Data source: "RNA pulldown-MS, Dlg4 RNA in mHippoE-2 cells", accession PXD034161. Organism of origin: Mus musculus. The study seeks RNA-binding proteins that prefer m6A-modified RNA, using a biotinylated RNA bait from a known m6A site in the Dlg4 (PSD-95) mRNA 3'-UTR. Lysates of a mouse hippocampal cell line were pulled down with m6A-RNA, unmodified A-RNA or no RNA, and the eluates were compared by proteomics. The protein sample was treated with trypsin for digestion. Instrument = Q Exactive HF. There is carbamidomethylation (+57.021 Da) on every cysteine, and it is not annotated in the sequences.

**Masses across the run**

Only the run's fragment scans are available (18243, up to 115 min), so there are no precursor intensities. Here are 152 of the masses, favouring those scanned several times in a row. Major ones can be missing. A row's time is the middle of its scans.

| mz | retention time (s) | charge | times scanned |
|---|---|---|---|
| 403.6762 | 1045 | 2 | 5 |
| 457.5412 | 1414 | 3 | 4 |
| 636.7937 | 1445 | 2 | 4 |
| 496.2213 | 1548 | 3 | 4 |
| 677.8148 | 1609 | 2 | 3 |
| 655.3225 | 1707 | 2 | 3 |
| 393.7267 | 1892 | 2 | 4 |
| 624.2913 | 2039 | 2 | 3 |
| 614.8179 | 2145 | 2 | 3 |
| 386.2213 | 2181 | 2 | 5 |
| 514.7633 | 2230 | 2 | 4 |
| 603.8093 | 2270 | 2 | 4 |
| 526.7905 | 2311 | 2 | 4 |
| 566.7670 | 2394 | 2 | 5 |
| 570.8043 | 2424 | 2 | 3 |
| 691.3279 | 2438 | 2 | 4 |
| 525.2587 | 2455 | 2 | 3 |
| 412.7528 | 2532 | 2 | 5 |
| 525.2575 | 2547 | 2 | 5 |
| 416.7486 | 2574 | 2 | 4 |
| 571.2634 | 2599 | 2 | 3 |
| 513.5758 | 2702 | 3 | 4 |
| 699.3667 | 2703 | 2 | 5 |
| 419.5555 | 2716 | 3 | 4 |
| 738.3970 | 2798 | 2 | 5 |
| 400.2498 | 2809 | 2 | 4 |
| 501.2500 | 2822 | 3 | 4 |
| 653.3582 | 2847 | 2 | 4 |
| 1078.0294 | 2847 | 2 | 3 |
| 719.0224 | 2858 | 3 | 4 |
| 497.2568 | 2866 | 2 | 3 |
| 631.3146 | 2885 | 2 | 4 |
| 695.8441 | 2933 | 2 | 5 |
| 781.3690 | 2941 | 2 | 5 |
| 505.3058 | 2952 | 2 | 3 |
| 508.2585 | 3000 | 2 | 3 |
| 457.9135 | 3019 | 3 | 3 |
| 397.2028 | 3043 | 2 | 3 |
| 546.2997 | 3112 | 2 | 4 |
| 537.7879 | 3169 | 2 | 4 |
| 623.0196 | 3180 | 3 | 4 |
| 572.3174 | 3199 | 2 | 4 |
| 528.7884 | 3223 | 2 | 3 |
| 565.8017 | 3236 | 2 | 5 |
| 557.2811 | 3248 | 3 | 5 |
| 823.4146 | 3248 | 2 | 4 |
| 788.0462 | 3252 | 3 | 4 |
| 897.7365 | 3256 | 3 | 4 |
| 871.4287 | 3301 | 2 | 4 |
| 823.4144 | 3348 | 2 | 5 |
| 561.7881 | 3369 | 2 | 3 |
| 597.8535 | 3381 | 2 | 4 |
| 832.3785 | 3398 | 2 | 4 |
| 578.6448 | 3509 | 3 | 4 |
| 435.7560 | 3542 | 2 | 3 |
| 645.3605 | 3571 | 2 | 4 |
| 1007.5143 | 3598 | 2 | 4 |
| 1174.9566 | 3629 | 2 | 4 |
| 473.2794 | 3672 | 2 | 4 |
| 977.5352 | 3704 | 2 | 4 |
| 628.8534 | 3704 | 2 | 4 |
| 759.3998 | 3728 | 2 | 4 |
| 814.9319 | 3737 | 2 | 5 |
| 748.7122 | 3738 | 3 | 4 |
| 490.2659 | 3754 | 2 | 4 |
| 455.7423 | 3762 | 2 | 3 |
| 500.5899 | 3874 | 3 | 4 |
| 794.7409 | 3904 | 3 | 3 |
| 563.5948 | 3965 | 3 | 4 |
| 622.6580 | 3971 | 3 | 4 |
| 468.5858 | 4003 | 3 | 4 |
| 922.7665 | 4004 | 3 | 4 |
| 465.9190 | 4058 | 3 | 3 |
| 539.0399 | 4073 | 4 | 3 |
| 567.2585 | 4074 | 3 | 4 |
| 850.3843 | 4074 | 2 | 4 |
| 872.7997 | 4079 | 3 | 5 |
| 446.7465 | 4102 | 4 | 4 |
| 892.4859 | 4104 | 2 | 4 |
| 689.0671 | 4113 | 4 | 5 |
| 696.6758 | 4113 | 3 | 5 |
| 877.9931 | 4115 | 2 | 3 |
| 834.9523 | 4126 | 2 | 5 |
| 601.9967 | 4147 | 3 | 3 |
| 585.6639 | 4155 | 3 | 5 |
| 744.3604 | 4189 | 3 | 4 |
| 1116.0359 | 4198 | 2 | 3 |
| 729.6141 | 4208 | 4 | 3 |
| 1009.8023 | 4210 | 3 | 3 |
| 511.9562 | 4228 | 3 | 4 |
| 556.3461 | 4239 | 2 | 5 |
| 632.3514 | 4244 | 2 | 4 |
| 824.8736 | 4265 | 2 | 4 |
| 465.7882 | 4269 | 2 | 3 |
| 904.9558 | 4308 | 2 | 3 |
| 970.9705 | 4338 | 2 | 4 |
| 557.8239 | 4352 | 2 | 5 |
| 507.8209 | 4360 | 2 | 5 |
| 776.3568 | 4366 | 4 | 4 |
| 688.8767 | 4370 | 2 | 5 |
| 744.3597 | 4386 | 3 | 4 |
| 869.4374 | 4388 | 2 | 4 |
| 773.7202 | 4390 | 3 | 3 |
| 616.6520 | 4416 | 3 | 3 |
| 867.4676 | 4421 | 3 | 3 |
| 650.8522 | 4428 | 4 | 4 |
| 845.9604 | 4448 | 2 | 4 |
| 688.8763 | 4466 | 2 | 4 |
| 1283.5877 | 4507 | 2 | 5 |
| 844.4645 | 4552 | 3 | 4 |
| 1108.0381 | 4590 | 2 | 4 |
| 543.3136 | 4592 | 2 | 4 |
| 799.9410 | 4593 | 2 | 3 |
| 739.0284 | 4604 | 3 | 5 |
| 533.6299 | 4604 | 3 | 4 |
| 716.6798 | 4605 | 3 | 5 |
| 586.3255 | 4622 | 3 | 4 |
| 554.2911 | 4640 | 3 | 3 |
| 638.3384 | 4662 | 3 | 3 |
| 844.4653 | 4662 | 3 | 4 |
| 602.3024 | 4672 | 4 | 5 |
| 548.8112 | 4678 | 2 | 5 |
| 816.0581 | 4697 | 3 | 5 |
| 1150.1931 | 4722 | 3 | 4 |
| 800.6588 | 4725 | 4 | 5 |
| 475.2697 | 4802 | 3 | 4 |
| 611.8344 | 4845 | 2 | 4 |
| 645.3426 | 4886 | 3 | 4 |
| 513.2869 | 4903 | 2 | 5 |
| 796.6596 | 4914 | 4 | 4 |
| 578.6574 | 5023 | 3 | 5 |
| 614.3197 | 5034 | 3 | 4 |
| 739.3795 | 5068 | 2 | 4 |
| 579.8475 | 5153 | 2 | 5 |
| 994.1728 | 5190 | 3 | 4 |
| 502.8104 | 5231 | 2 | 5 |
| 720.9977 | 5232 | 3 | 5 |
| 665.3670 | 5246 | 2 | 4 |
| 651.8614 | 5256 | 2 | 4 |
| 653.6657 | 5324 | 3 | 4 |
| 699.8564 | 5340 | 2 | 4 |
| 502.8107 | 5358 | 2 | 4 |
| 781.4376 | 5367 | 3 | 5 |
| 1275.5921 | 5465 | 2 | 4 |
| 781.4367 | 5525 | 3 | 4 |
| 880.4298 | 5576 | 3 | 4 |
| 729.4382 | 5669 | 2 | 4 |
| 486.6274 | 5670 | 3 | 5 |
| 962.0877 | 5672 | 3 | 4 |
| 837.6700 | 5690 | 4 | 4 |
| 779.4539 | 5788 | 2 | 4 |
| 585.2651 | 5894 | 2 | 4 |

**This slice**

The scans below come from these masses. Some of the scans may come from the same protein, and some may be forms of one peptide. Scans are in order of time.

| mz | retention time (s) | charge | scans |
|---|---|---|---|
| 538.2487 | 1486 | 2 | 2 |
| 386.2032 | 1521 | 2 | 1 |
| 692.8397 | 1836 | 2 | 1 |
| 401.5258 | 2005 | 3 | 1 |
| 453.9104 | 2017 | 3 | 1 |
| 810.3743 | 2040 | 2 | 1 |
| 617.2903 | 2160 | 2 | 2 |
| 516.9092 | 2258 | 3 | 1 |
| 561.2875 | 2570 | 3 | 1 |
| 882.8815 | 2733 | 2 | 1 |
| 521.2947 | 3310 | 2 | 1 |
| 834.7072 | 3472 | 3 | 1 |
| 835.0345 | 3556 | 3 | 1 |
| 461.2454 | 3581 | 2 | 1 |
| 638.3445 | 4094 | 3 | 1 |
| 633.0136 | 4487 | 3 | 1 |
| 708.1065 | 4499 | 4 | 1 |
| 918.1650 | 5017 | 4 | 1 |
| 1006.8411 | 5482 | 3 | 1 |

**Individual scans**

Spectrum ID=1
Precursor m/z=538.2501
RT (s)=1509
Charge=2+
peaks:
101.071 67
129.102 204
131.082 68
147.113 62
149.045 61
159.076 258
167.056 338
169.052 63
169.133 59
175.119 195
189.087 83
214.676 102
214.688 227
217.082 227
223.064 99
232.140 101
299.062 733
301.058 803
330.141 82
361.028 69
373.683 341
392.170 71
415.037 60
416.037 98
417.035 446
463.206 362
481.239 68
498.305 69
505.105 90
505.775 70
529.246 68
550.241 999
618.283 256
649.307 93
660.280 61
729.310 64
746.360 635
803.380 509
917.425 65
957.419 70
Peaks accounted for: y1 +R = 175.119 | y2 +G = 232.140 | y3 +C = 392.170 | y4 +A = 463.206 | y5 +S = 550.241 | y6 +V = 649.307 | y7 +P = 746.360 | y7^2+ = 373.683 | y8 +G = 803.380 | y9 +N = 917.425 | b2 +TG = 159.076 | b4 +NG = 330.141 | y10-17 = 957.419 | a2 = 131.082 | p-18^2+ = 529.246
Sequence: TGNGPVSACGR
Chance of being right: 99%
Protein: Double-stranded RNA-binding protein Staufen homolog 1 (Stau1, Q9Z108)

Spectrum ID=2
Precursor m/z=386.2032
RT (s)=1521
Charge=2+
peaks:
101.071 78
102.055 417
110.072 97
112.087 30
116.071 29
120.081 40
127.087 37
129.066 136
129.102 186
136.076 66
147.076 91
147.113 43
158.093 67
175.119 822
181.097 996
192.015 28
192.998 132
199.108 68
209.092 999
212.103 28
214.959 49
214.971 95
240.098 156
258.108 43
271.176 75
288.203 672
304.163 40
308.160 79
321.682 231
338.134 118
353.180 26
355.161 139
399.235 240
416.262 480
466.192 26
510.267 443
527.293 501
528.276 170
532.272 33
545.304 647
Peaks accounted for: y1 +R = 175.119 | y4 +ALG = 416.262 | y5 +E = 545.304 | y6^2+ +P = 321.682 | y1-17 = 158.093 | y4-17 = 399.235 | y5-18 = 527.293 | y5-17 = 528.276 | b2-18 = 209.092 | b3-18 = 338.134 | a1 = 102.055 | a2 = 199.108 | imm(R-17) = 112.087
Sequence: EPEALGR
Chance of being right: 75%
Alternative assignments: EPEAGLR [20%]
Protein: Taste receptor cell protein 1 (Trcg1, Q58Y74), if the peptide is right

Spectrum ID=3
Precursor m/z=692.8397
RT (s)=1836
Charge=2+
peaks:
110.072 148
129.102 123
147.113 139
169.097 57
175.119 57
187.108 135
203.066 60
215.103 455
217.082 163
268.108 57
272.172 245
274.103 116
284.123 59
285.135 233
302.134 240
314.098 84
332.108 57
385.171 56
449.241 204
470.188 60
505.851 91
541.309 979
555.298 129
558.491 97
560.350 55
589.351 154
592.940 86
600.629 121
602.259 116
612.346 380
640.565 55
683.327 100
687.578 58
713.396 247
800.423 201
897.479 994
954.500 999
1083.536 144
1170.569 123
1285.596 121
Peaks accounted for: y1 +R = 175.119 | y2 +P = 272.172 | y5 +PTA = 541.309 | y6 +A = 612.346 | y7 +T = 713.396 | y8 +S = 800.423 | y9 +P = 897.479 | y9^2+ = 449.241 | y10 +G = 954.500 | y11 +E = 1083.536 | y12 +S = 1170.569 | y13 +D = 1285.596 | b2 +VD = 215.103 | b3 +S = 302.134 | b3-18 = 284.123 | b5-18 = 470.188 | a2 = 187.108 | int. AP = 169.097 | int. DS = 203.066 | int. SE = 217.082 | int. SEG = 274.103 | int. DSE-18 = 314.098 | int. DSE = 332.108
Sequence: VDSEGPSTAPTAPR
Chance of being right: 99%
Protein: Multiple myeloma tumor-associated protein 2 homolog (Mmtag2, Q99LX5)

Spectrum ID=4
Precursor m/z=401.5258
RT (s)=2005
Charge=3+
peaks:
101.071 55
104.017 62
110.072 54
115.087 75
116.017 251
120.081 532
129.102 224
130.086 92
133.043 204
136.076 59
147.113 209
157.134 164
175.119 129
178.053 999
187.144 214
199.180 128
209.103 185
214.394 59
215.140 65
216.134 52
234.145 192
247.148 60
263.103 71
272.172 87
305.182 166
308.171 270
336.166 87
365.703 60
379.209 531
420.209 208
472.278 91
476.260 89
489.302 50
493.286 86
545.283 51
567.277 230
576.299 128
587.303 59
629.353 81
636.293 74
Peaks accounted for: y1 +K = 147.113 | y2 +S = 234.145 | y3 +A = 305.182 | y4 +D = 420.209 | y5 +F = 567.277 | b2 +AH = 209.103 | b3 +V = 308.171 | b4 +A = 379.209 | b5 +P = 476.260 | b6 +C = 636.293 | y1-18 = 129.102 | y1-17 = 130.086 | y2-18 = 216.134 | int. FD = 263.103 | imm(H) = 110.072 | imm(F) = 120.081 | imm(C(cam)) = 133.043
Sequence: AHVAPCFDASK
Chance of being right: 99%
Protein: Filamin-A (Flna, Q8BTM8)

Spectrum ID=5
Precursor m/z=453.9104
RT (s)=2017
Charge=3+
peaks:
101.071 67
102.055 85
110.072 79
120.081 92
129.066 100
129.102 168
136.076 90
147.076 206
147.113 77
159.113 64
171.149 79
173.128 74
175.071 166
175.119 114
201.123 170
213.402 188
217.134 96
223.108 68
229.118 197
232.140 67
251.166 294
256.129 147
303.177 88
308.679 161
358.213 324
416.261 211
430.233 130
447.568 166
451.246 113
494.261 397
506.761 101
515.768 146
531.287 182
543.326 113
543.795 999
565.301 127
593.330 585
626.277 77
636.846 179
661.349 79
Peaks accounted for: y1 +R = 175.119 | y2 +G = 232.140 | y5 +PLT = 543.326 | y7^2+ +CR = 430.233 | y8^2+ +Q = 494.261 | y9^2+ +V = 543.795 | y10^2+ +V = 593.330 | y11^2+ +S = 636.846 | b2 +SS = 175.071 | b3-18 = 256.129 | a2 = 147.076 | imm(Q) = 101.071
Sequence: SSVVQCRPLTGR
Chance of being right: 99%
Protein: Pseudouridylate synthase RPUSD2 (Rpusd2, Q149F1)

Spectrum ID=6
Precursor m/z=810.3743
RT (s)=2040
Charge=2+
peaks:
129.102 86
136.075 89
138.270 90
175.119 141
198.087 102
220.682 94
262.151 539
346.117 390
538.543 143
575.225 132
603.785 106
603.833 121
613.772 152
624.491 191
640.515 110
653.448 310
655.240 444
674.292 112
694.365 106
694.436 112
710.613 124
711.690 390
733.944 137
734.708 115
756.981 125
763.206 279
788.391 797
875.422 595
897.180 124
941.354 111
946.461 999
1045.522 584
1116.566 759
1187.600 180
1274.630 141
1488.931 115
Peaks accounted for: y1 +R = 175.119 | y2 +S = 262.151 | y8 = 788.391 | y9 +S = 875.422 | y10 +A = 946.461 | y11 +V = 1045.522 | y12 +A = 1116.566 | y13 +A = 1187.600 | y14 +S = 1274.630 | b3 +CGQ = 346.117 | b6 +SAA = 575.225 | b7 +V = 674.292
Sequence: CGQSAAVASPGGSIDSR
Chance of being right: 99%
Protein: Filamin-A (Flna, Q8BTM8)

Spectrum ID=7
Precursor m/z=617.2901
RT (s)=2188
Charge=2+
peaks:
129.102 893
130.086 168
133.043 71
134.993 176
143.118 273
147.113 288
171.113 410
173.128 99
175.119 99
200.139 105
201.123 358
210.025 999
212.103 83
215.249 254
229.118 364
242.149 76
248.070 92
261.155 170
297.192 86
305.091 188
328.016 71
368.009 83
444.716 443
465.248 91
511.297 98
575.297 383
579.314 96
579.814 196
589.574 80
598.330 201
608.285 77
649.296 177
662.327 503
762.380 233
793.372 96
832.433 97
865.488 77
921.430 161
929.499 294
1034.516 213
Peaks accounted for: y1 +R = 175.119 | y5 = 575.297 | y6 +S = 662.327 | y8 +GL = 832.433 | y9^2+ +P = 465.248 | b2 +CS = 248.070 | b3 +G = 305.091 | y5-64 = 511.297 | y6-64 = 598.330 | y9-64 = 865.488 | a1 = 133.043 | p-18^2+ = 608.285 | int. GPG = 212.103
Sequence: CSGPGLSPGM[Oxidation]VR
Chance of being right: 99%
Protein: Filamin-A (Flna, Q8BTM8)

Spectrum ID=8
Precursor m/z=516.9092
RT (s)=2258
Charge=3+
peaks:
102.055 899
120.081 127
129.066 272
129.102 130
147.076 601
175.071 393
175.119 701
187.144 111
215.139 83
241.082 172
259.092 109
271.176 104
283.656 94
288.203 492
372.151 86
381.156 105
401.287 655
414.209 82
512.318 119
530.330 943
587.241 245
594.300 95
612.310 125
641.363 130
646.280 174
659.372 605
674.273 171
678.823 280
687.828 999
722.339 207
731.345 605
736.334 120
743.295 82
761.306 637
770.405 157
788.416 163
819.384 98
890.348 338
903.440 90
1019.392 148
Peaks accounted for: y1 +R = 175.119 | y2 +L = 288.203 | y3 +L = 401.287 | y4 +E = 530.330 | y5 +E = 659.372 | y6 +E = 788.416 | y7 +D = 903.440 | y11^2+ = 687.828 | y12^2+ +S = 731.345 | b2 +SS = 175.071 | b6 = 646.280 | b7 +D = 761.306 | b7^2+ = 381.156 | b8 +E = 890.348 | b9 +E = 1019.392 | y2-17 = 271.176 | y4-18 = 512.318 | y5-18 = 641.363 | y6-18 = 770.405 | y11-18^2+ = 678.823 | y12-18^2+ = 722.339 | b7-18 = 743.295 | b7-18^2+ = 372.151 | a2 = 147.076 | int. EE-18 = 241.082 | int. EE = 259.092 | imm(E) = 102.055
Sequence: SSGREEDEEELLR
Chance of being right: 99%
Protein: Actin-binding LIM protein 1 (Ablim1, Q8K4G5)

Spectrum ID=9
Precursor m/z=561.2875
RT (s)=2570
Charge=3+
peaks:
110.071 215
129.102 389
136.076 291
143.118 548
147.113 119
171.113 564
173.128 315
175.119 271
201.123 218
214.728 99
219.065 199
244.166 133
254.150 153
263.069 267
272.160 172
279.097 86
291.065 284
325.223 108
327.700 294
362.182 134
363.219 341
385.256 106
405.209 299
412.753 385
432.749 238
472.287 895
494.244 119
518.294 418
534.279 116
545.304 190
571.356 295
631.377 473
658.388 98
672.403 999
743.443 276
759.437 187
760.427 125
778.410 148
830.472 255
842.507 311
Peaks accounted for: y1 +R = 175.119 | y3 +TE = 405.209 | y4 +L = 518.294 | y5 +L = 631.377 | y6 +M[Oxidation] = 778.410 | imm(Y) = 136.076
Sequence: KEKEPEYM[Oxidation]LLTER
Chance of being right: 90%
Protein: Double-stranded RNA-binding protein Staufen homolog 1 (Stau1, Q9Z108)

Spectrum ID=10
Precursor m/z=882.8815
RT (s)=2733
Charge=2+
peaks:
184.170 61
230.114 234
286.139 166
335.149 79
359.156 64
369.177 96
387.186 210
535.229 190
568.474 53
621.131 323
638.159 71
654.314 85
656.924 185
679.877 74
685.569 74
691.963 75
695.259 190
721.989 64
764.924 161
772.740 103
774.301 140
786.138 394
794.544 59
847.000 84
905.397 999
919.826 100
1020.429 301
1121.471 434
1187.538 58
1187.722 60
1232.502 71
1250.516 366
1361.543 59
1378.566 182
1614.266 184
Peaks accounted for: y2 +CR = 335.149 | y4 +AE = 535.229 | y5 +C = 695.259 | y7 +PL = 905.397 | y8 +D = 1020.429 | y9 +T = 1121.471 | y10 +E = 1250.516 | y11 +Q = 1378.566 | b3 +ADV = 286.139 | b4 +T = 387.186 | y10-18 = 1232.502 | y11-17 = 1361.543 | b4-18 = 369.177 | int. TQ = 230.114 | int. TQE = 359.156
Sequence: ADVTQETDPLCAECR
Chance of being right: 99%
Protein: Pseudouridylate synthase RPUSD2 (Rpusd2, Q149F1)

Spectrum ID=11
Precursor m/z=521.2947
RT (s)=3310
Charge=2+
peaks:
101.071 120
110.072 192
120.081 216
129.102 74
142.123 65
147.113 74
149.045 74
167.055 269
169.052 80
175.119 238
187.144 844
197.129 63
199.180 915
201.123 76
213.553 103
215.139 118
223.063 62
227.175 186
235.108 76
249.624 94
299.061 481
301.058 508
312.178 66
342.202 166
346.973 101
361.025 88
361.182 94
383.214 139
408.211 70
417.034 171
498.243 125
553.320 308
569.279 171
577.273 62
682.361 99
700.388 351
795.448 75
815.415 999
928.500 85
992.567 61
Peaks accounted for: y1 +R = 175.119 | y2 +H = 312.178 | y3 +A = 383.214 | y5 +GI = 553.320 | y6 +F = 700.388 | y7 +D = 815.415 | y7^2+ = 408.211 | y8 +I = 928.500 | b2 +LI = 227.175 | b3 +D = 342.202 | a2 = 199.180 | imm(H) = 110.072 | imm(F) = 120.081
Sequence: LIDFGIAHR
Chance of being right: 99%
Protein: Death-associated protein kinase 3 (Dapk3, O54784)

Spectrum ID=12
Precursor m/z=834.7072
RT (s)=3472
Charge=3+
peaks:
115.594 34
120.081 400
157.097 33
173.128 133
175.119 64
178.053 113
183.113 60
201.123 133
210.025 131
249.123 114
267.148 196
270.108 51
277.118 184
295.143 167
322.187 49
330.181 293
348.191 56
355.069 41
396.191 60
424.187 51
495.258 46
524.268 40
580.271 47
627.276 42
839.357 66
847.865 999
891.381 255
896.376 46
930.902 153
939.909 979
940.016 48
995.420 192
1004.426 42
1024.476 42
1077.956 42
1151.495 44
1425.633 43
Peaks accounted for: y1 +R = 175.119 | y2 +F = 322.187 | y4 +EE = 580.271 | y8 = 1024.476 | y12 = 1425.633 | y15^2+ +PGD = 847.865 | y16^2+ +S = 891.381 | y17^2+ +P = 939.909 | y18^2+ +E = 1004.426 | y19^2+ +F = 1077.956 | y20^2+ +F = 1151.495 | b2 +VT = 201.123 | b3 +F = 348.191 | b4 +F = 495.258 | y15-17^2+ = 839.357 | y17-18^2+ = 930.902 | y18-18^2+ = 995.420 | b2-18 = 183.113 | b3-18 = 330.181 | a2 = 173.128 | int. TF = 249.123 | int. FF-28 = 267.148 | int. PGD = 270.108 | int. FE = 277.118 | int. FF = 295.143 | int. TFF = 396.191 | int. FFE = 424.187 | imm(F) = 120.081
Sequence: VTFFEPSPGDENGTSNKDEEFR
Chance of being right: 99%
Protein: Double-stranded RNA-binding protein Staufen homolog 1 (Stau1, Q9Z108)

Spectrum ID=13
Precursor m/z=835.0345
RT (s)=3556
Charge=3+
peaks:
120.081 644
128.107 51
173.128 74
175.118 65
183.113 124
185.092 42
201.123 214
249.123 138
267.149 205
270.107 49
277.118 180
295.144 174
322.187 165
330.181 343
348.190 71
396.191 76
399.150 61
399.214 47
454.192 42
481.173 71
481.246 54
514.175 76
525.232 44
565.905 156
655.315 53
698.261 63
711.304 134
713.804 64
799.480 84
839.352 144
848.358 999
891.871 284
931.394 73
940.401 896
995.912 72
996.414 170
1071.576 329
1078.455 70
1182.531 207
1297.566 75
Compared with scan 12, the neutral mass is about 0.98 Da heavier. Recurring here: that scan's b2, b3, y1 and y2. Moved by the same mass, divided by the ion's charge: that scan's y15^2+ to 848.358, y16^2+ to 891.871, y17^2+ to 940.401, y19^2+ to 1078.455.
Peaks accounted for: y1 +R = 175.118 | y2 +F = 322.187 | y10 = 1182.531 | y11 +N[Deamidated] = 1297.566 | y12^2+ +E = 713.804 | y15^2+ +PGD = 848.358 | y16^2+ +S = 891.871 | y17^2+ +P = 940.401 | y19^2+ +FE = 1078.455 | b2 +VT = 201.123 | b3 +F = 348.190 | y15-18^2+ = 839.352 | y17-18^2+ = 931.394 | y18-18^2+ = 995.912 | y18-17^2+ = 996.414 | b2-18 = 183.113 | b3-18 = 330.181 | a2 = 173.128 | int. PS = 185.092 | int. TF = 249.123 | int. FF-28 = 267.149 | int. PGD = 270.107 | int. FE = 277.118 | int. FF = 295.144 | int. TFF = 396.191 | int. PGDE = 399.150 | int. PSPGD = 454.192 | int. PGDEN[Deamidated] = 514.175 | int. TFFE = 525.232 | imm(F) = 120.081
Sequence: VTFFEPSPGDEN[Deamidated]GTSNKDEEFR
Chance of being right: 90%
Protein: Double-stranded RNA-binding protein Staufen homolog 1 (Stau1, Q9Z108)

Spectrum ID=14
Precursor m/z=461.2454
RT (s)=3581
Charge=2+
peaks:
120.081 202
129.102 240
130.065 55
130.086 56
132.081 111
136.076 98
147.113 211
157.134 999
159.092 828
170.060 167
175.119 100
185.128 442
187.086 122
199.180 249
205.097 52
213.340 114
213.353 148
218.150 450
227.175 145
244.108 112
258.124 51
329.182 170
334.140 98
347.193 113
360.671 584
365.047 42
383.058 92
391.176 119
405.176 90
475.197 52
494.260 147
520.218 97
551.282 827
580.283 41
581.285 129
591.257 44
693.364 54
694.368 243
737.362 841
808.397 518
Peaks accounted for: y1 +K = 147.113 | y2 +A = 218.150 | y3 +E = 347.193 | y4 +F = 494.260 | y5 +G = 551.282 | y6 +W = 737.362 | y7 +A = 808.397 | b2 +LA = 185.128 | y1-18 = 129.102 | y1-17 = 130.086 | y3-18 = 329.182 | y6-17^2+ = 360.671 | a2 = 157.134 | int. GF = 205.097 | int. WG = 244.108 | int. AW = 258.124 | int. GFE = 334.140 | int. WGF = 391.176 | int. GFEA = 405.176 | int. WGFE = 520.218 | imm(F) = 120.081 | imm(W) = 159.092
Sequence: LAWGFEAK
Chance of being right: 99%
Protein: Protein FAM204A (Fam204a, Q8C6C7)

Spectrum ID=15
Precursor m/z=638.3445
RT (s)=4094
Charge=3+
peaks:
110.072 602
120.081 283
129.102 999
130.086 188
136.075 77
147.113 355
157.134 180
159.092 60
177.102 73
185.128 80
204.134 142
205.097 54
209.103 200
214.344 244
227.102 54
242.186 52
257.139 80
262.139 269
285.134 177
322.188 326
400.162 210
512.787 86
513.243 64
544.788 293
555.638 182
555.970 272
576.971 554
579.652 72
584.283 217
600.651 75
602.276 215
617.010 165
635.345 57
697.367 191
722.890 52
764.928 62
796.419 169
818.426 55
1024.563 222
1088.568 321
Peaks accounted for: y1 +K = 147.113 | y2 +D = 262.139 | y5 +M[Oxidation]LL = 635.345 | y9 = 1088.568 | y9^2+ = 544.788 | y12^2+ +DLK = 722.890 | y13^2+ +F = 796.419 | y14^3+ +H = 576.971 | y15^3+ +A = 600.651 | b2 +IA = 185.128 | b3 +H = 322.188 | b5 +FD = 584.283 | b6 +L = 697.367 | y1-18 = 129.102 | y1-17 = 130.086 | y9-64 = 1024.563 | y9-64^2+ = 512.787 | a2 = 157.134 | p-64^3+ = 617.010 | int. AH = 209.103 | int. PE = 227.102 | int. LK = 242.186 | int. HF-28 = 257.139 | int. HF = 285.134 | int. HFD = 400.162 | int. HFDL = 513.243 | imm(H) = 110.072 | imm(F) = 120.081
Sequence: IAHFDLKPENIM[Oxidation]LLDK
Chance of being right: 99%
Protein: Death-associated protein kinase 3 (Dapk3, O54784) (or a close relative)

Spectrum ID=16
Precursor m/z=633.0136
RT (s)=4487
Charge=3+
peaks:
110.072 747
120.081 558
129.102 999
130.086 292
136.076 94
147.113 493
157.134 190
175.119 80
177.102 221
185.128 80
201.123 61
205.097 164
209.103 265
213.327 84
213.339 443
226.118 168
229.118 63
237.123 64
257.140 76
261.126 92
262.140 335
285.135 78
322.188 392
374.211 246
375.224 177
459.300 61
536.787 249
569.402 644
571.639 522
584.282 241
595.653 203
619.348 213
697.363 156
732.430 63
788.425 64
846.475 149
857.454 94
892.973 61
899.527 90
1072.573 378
Relative to scan 15, this peptide measures about 15.99 Da lighter. Shared peaks include scan 15's b2, b3, b5, b6, y1 and y2. Shifted by that mass, divided by the ion's charge: that scan's y5 to 619.348, y9 to 1072.573, y9^2+ to 536.787, y13^2+ to 788.425, y14^3+ to 571.639.
Peaks accounted for: y1 +K = 147.113 | y2 +D = 262.140 | y3 +L = 375.224 | y5 +ML = 619.348 | y6 +I = 732.430 | y7 +N = 846.475 | y9 +PE = 1072.573 | y9^2+ = 536.787 | y13^2+ = 788.425 | y14^3+ +H = 571.639 | b2 +IA = 185.128 | b3 +H = 322.188 | b5 +FD = 584.282 | b6 +L = 697.363 | y1-18 = 129.102 | y1-17 = 130.086 | a2 = 157.134 | int. DL-28 = 201.123 | int. AH = 209.103 | int. DL = 229.118 | int. HF-28 = 257.140 | int. HF = 285.135 | imm(H) = 110.072 | imm(F) = 120.081
Sequence: IAHFDLKPENIMLLDK
Chance of being right: 99%
Protein: Death-associated protein kinase 3 (Dapk3, O54784) (or a close relative)

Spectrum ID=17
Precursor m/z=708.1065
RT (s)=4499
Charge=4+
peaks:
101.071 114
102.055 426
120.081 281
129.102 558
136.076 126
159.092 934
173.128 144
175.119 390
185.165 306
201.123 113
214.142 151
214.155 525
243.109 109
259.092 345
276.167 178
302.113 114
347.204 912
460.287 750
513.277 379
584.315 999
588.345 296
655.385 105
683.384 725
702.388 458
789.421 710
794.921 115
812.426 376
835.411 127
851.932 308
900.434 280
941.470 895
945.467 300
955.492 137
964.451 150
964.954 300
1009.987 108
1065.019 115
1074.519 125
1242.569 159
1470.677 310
Peaks accounted for: y1 +R = 175.119 | y2 +T = 276.167 | y3 +A = 347.204 | y4 +L = 460.287 | y5 +Q = 588.345 | y6 +N = 702.388 | y7 +S = 789.421 | y15^2+ = 851.932 | b4 = 513.277 | b5 +A = 584.315 | b6 +V = 683.384 | b7 +E = 812.426 | b8 +E = 941.470 | b10 +WD = 1242.569 | b12 +VE = 1470.677 | b14^2+ +KA = 835.411 | b16^2+ +EE = 964.451 | y18-18^2+ = 1065.019 | a6 = 655.385 | int. LS-28 = 173.128 | int. LS = 201.123 | int. NQ = 243.109 | int. EE = 259.092 | int. WD = 302.113 | imm(Q) = 101.071 | imm(E) = 102.055 | imm(W) = 159.092 | b16^2+ 13C = 964.954
Sequence: RIDQAVEEWDVEKAEELSNQLATR
Chance of being right: 99%
Protein: Protein FAM204A (Fam204a, Q8C6C7)

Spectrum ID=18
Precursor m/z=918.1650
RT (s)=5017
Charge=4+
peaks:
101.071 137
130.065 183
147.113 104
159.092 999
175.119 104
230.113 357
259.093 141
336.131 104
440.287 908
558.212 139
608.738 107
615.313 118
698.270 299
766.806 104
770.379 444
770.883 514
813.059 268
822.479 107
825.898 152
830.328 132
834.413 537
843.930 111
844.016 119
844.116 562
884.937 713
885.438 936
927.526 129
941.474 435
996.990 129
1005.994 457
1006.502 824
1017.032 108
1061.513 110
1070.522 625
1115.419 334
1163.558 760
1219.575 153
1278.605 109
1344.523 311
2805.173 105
Peaks accounted for: y1 +K = 147.113 | y4 +PPV = 440.287 | y11^2+ = 615.313 | y13^2+ +YF = 770.379 | y14^2+ +Q = 834.413 | y15^2+ +T = 884.937 | y16^2+ +L = 941.474 | y17^2+ +E = 1005.994 | y18^2+ +E = 1070.522 | y19^2+ +W = 1163.558 | b6 = 698.270 | b10 = 1115.419 | b10^2+ = 558.212 | b11^2+ +T = 608.738 | b12 +Q = 1344.523 | b14^2+ +WE = 830.328 | y14-17^2+ = 825.898 | y17-18^2+ = 996.990 | y18-18^2+ = 1061.513 | b3-18 = 336.131 | int. TQ = 230.113 | int. EE = 259.093 | imm(Q) = 101.071 | imm(W) = 159.092 | y13^2+ 13C = 770.883 | y15^2+ 13C = 885.438 | y17^2+ 13C = 1006.502
Sequence: ESHSEQSSNETQWEELTQYFGANDRFEPPVK
Chance of being right: 90%
Protein: Protein FAM204A (Fam204a, Q8C6C7)

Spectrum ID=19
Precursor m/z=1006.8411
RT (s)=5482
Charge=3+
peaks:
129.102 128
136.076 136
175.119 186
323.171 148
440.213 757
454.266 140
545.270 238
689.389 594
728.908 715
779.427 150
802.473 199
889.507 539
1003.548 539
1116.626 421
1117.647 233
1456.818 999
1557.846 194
Peaks accounted for: y1 +R = 175.119 | y6 = 689.389 | y7 +L = 802.473 | y8 +S = 889.507 | y9 +N = 1003.548 | y10 +I = 1116.626 | y14 = 1456.818 | y14^2+ = 728.908 | y15 +T = 1557.846 | y15^2+ = 779.427 | b5 = 545.270 | int. PNID = 440.213 | int. PGSVI = 454.266 | imm(Y) = 136.076
Sequence: GYPNIDPETDPYVTPGSVINSLSINTVR
Chance of being right: 90%
Protein: Trinucleotide repeat-containing gene 6A protein (Tnrc6a, Q3UHK8)

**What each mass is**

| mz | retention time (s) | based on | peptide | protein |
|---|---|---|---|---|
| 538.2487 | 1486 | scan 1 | TGNGPVSACGR | Stau1 |
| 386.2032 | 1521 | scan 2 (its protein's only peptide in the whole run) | EPEALGR (uncertain) | Trcg1, if the peptide is right (rests on one peptide) |
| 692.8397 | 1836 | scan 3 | VDSEGPSTAPTAPR | Mmtag2 |
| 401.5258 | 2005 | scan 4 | AHVAPCFDASK | Flna |
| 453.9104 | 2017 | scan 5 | SSVVQCRPLTGR | Rpusd2 |
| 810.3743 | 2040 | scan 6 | CGQSAAVASPGGSIDSR | Flna |
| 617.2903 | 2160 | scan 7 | CSGPGLSPGM[Oxidation]VR | Flna |
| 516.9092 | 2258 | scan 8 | SSGREEDEEELLR | Ablim1 |
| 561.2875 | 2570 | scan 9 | KEKEPEYM[Oxidation]LLTER | Stau1 |
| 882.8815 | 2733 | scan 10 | ADVTQETDPLCAECR | Rpusd2 |
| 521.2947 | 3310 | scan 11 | LIDFGIAHR | Dapk3 |
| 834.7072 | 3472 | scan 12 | VTFFEPSPGDENGTSNKDEEFR | Stau1 |
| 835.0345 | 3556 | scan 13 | VTFFEPSPGDEN[Deamidated]GTSNKDEEFR | Stau1 |
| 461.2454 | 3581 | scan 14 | LAWGFEAK | Fam204a |
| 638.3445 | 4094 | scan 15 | IAHFDLKPENIM[Oxidation]LLDK | Dapk3 (or a close relative) |
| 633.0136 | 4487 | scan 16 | IAHFDLKPENIMLLDK | Dapk3 (or a close relative) |
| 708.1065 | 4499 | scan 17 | RIDQAVEEWDVEKAEELSNQLATR | Fam204a |
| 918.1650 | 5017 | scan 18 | ESHSEQSSNETQWEELTQYFGANDRFEPPVK | Fam204a |
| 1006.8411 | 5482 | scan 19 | GYPNIDPETDPYVTPGSVINSLSINTVR | Tnrc6a |

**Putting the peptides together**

- Scans 1, 9, 12 and 13: 3 peptides of Double-stranded RNA-binding protein Staufen homolog 1 (Stau1, Q9Z108). These scans cover residues 209-221, 293-314 and 476-486 of its 487 residues.
- Scans 4, 6 and 7: 3 peptides of Filamin-A (Flna, Q8BTM8). These scans cover residues 8-24, 1152-1162 and 1453-1464 of its 2647 residues.
- Scans 5 and 10: 2 peptides of Pseudouridylate synthase RPUSD2 (Rpusd2, Q149F1). These scans cover residues 370-381 and 497-511 of its 553 residues.
- Scans 11, 15 and 16: 2 peptides of Death-associated protein kinase 3 (Dapk3, O54784). These scans cover residues 135-150 and 159-167 of its 448 residues. 1 of the peptides could also come from a close relative.
- Scans 14, 17 and 18: 3 peptides of Protein FAM204A (Fam204a, Q8C6C7). These scans cover residues 118-148, 160-183 and 217-224 of its 236 residues.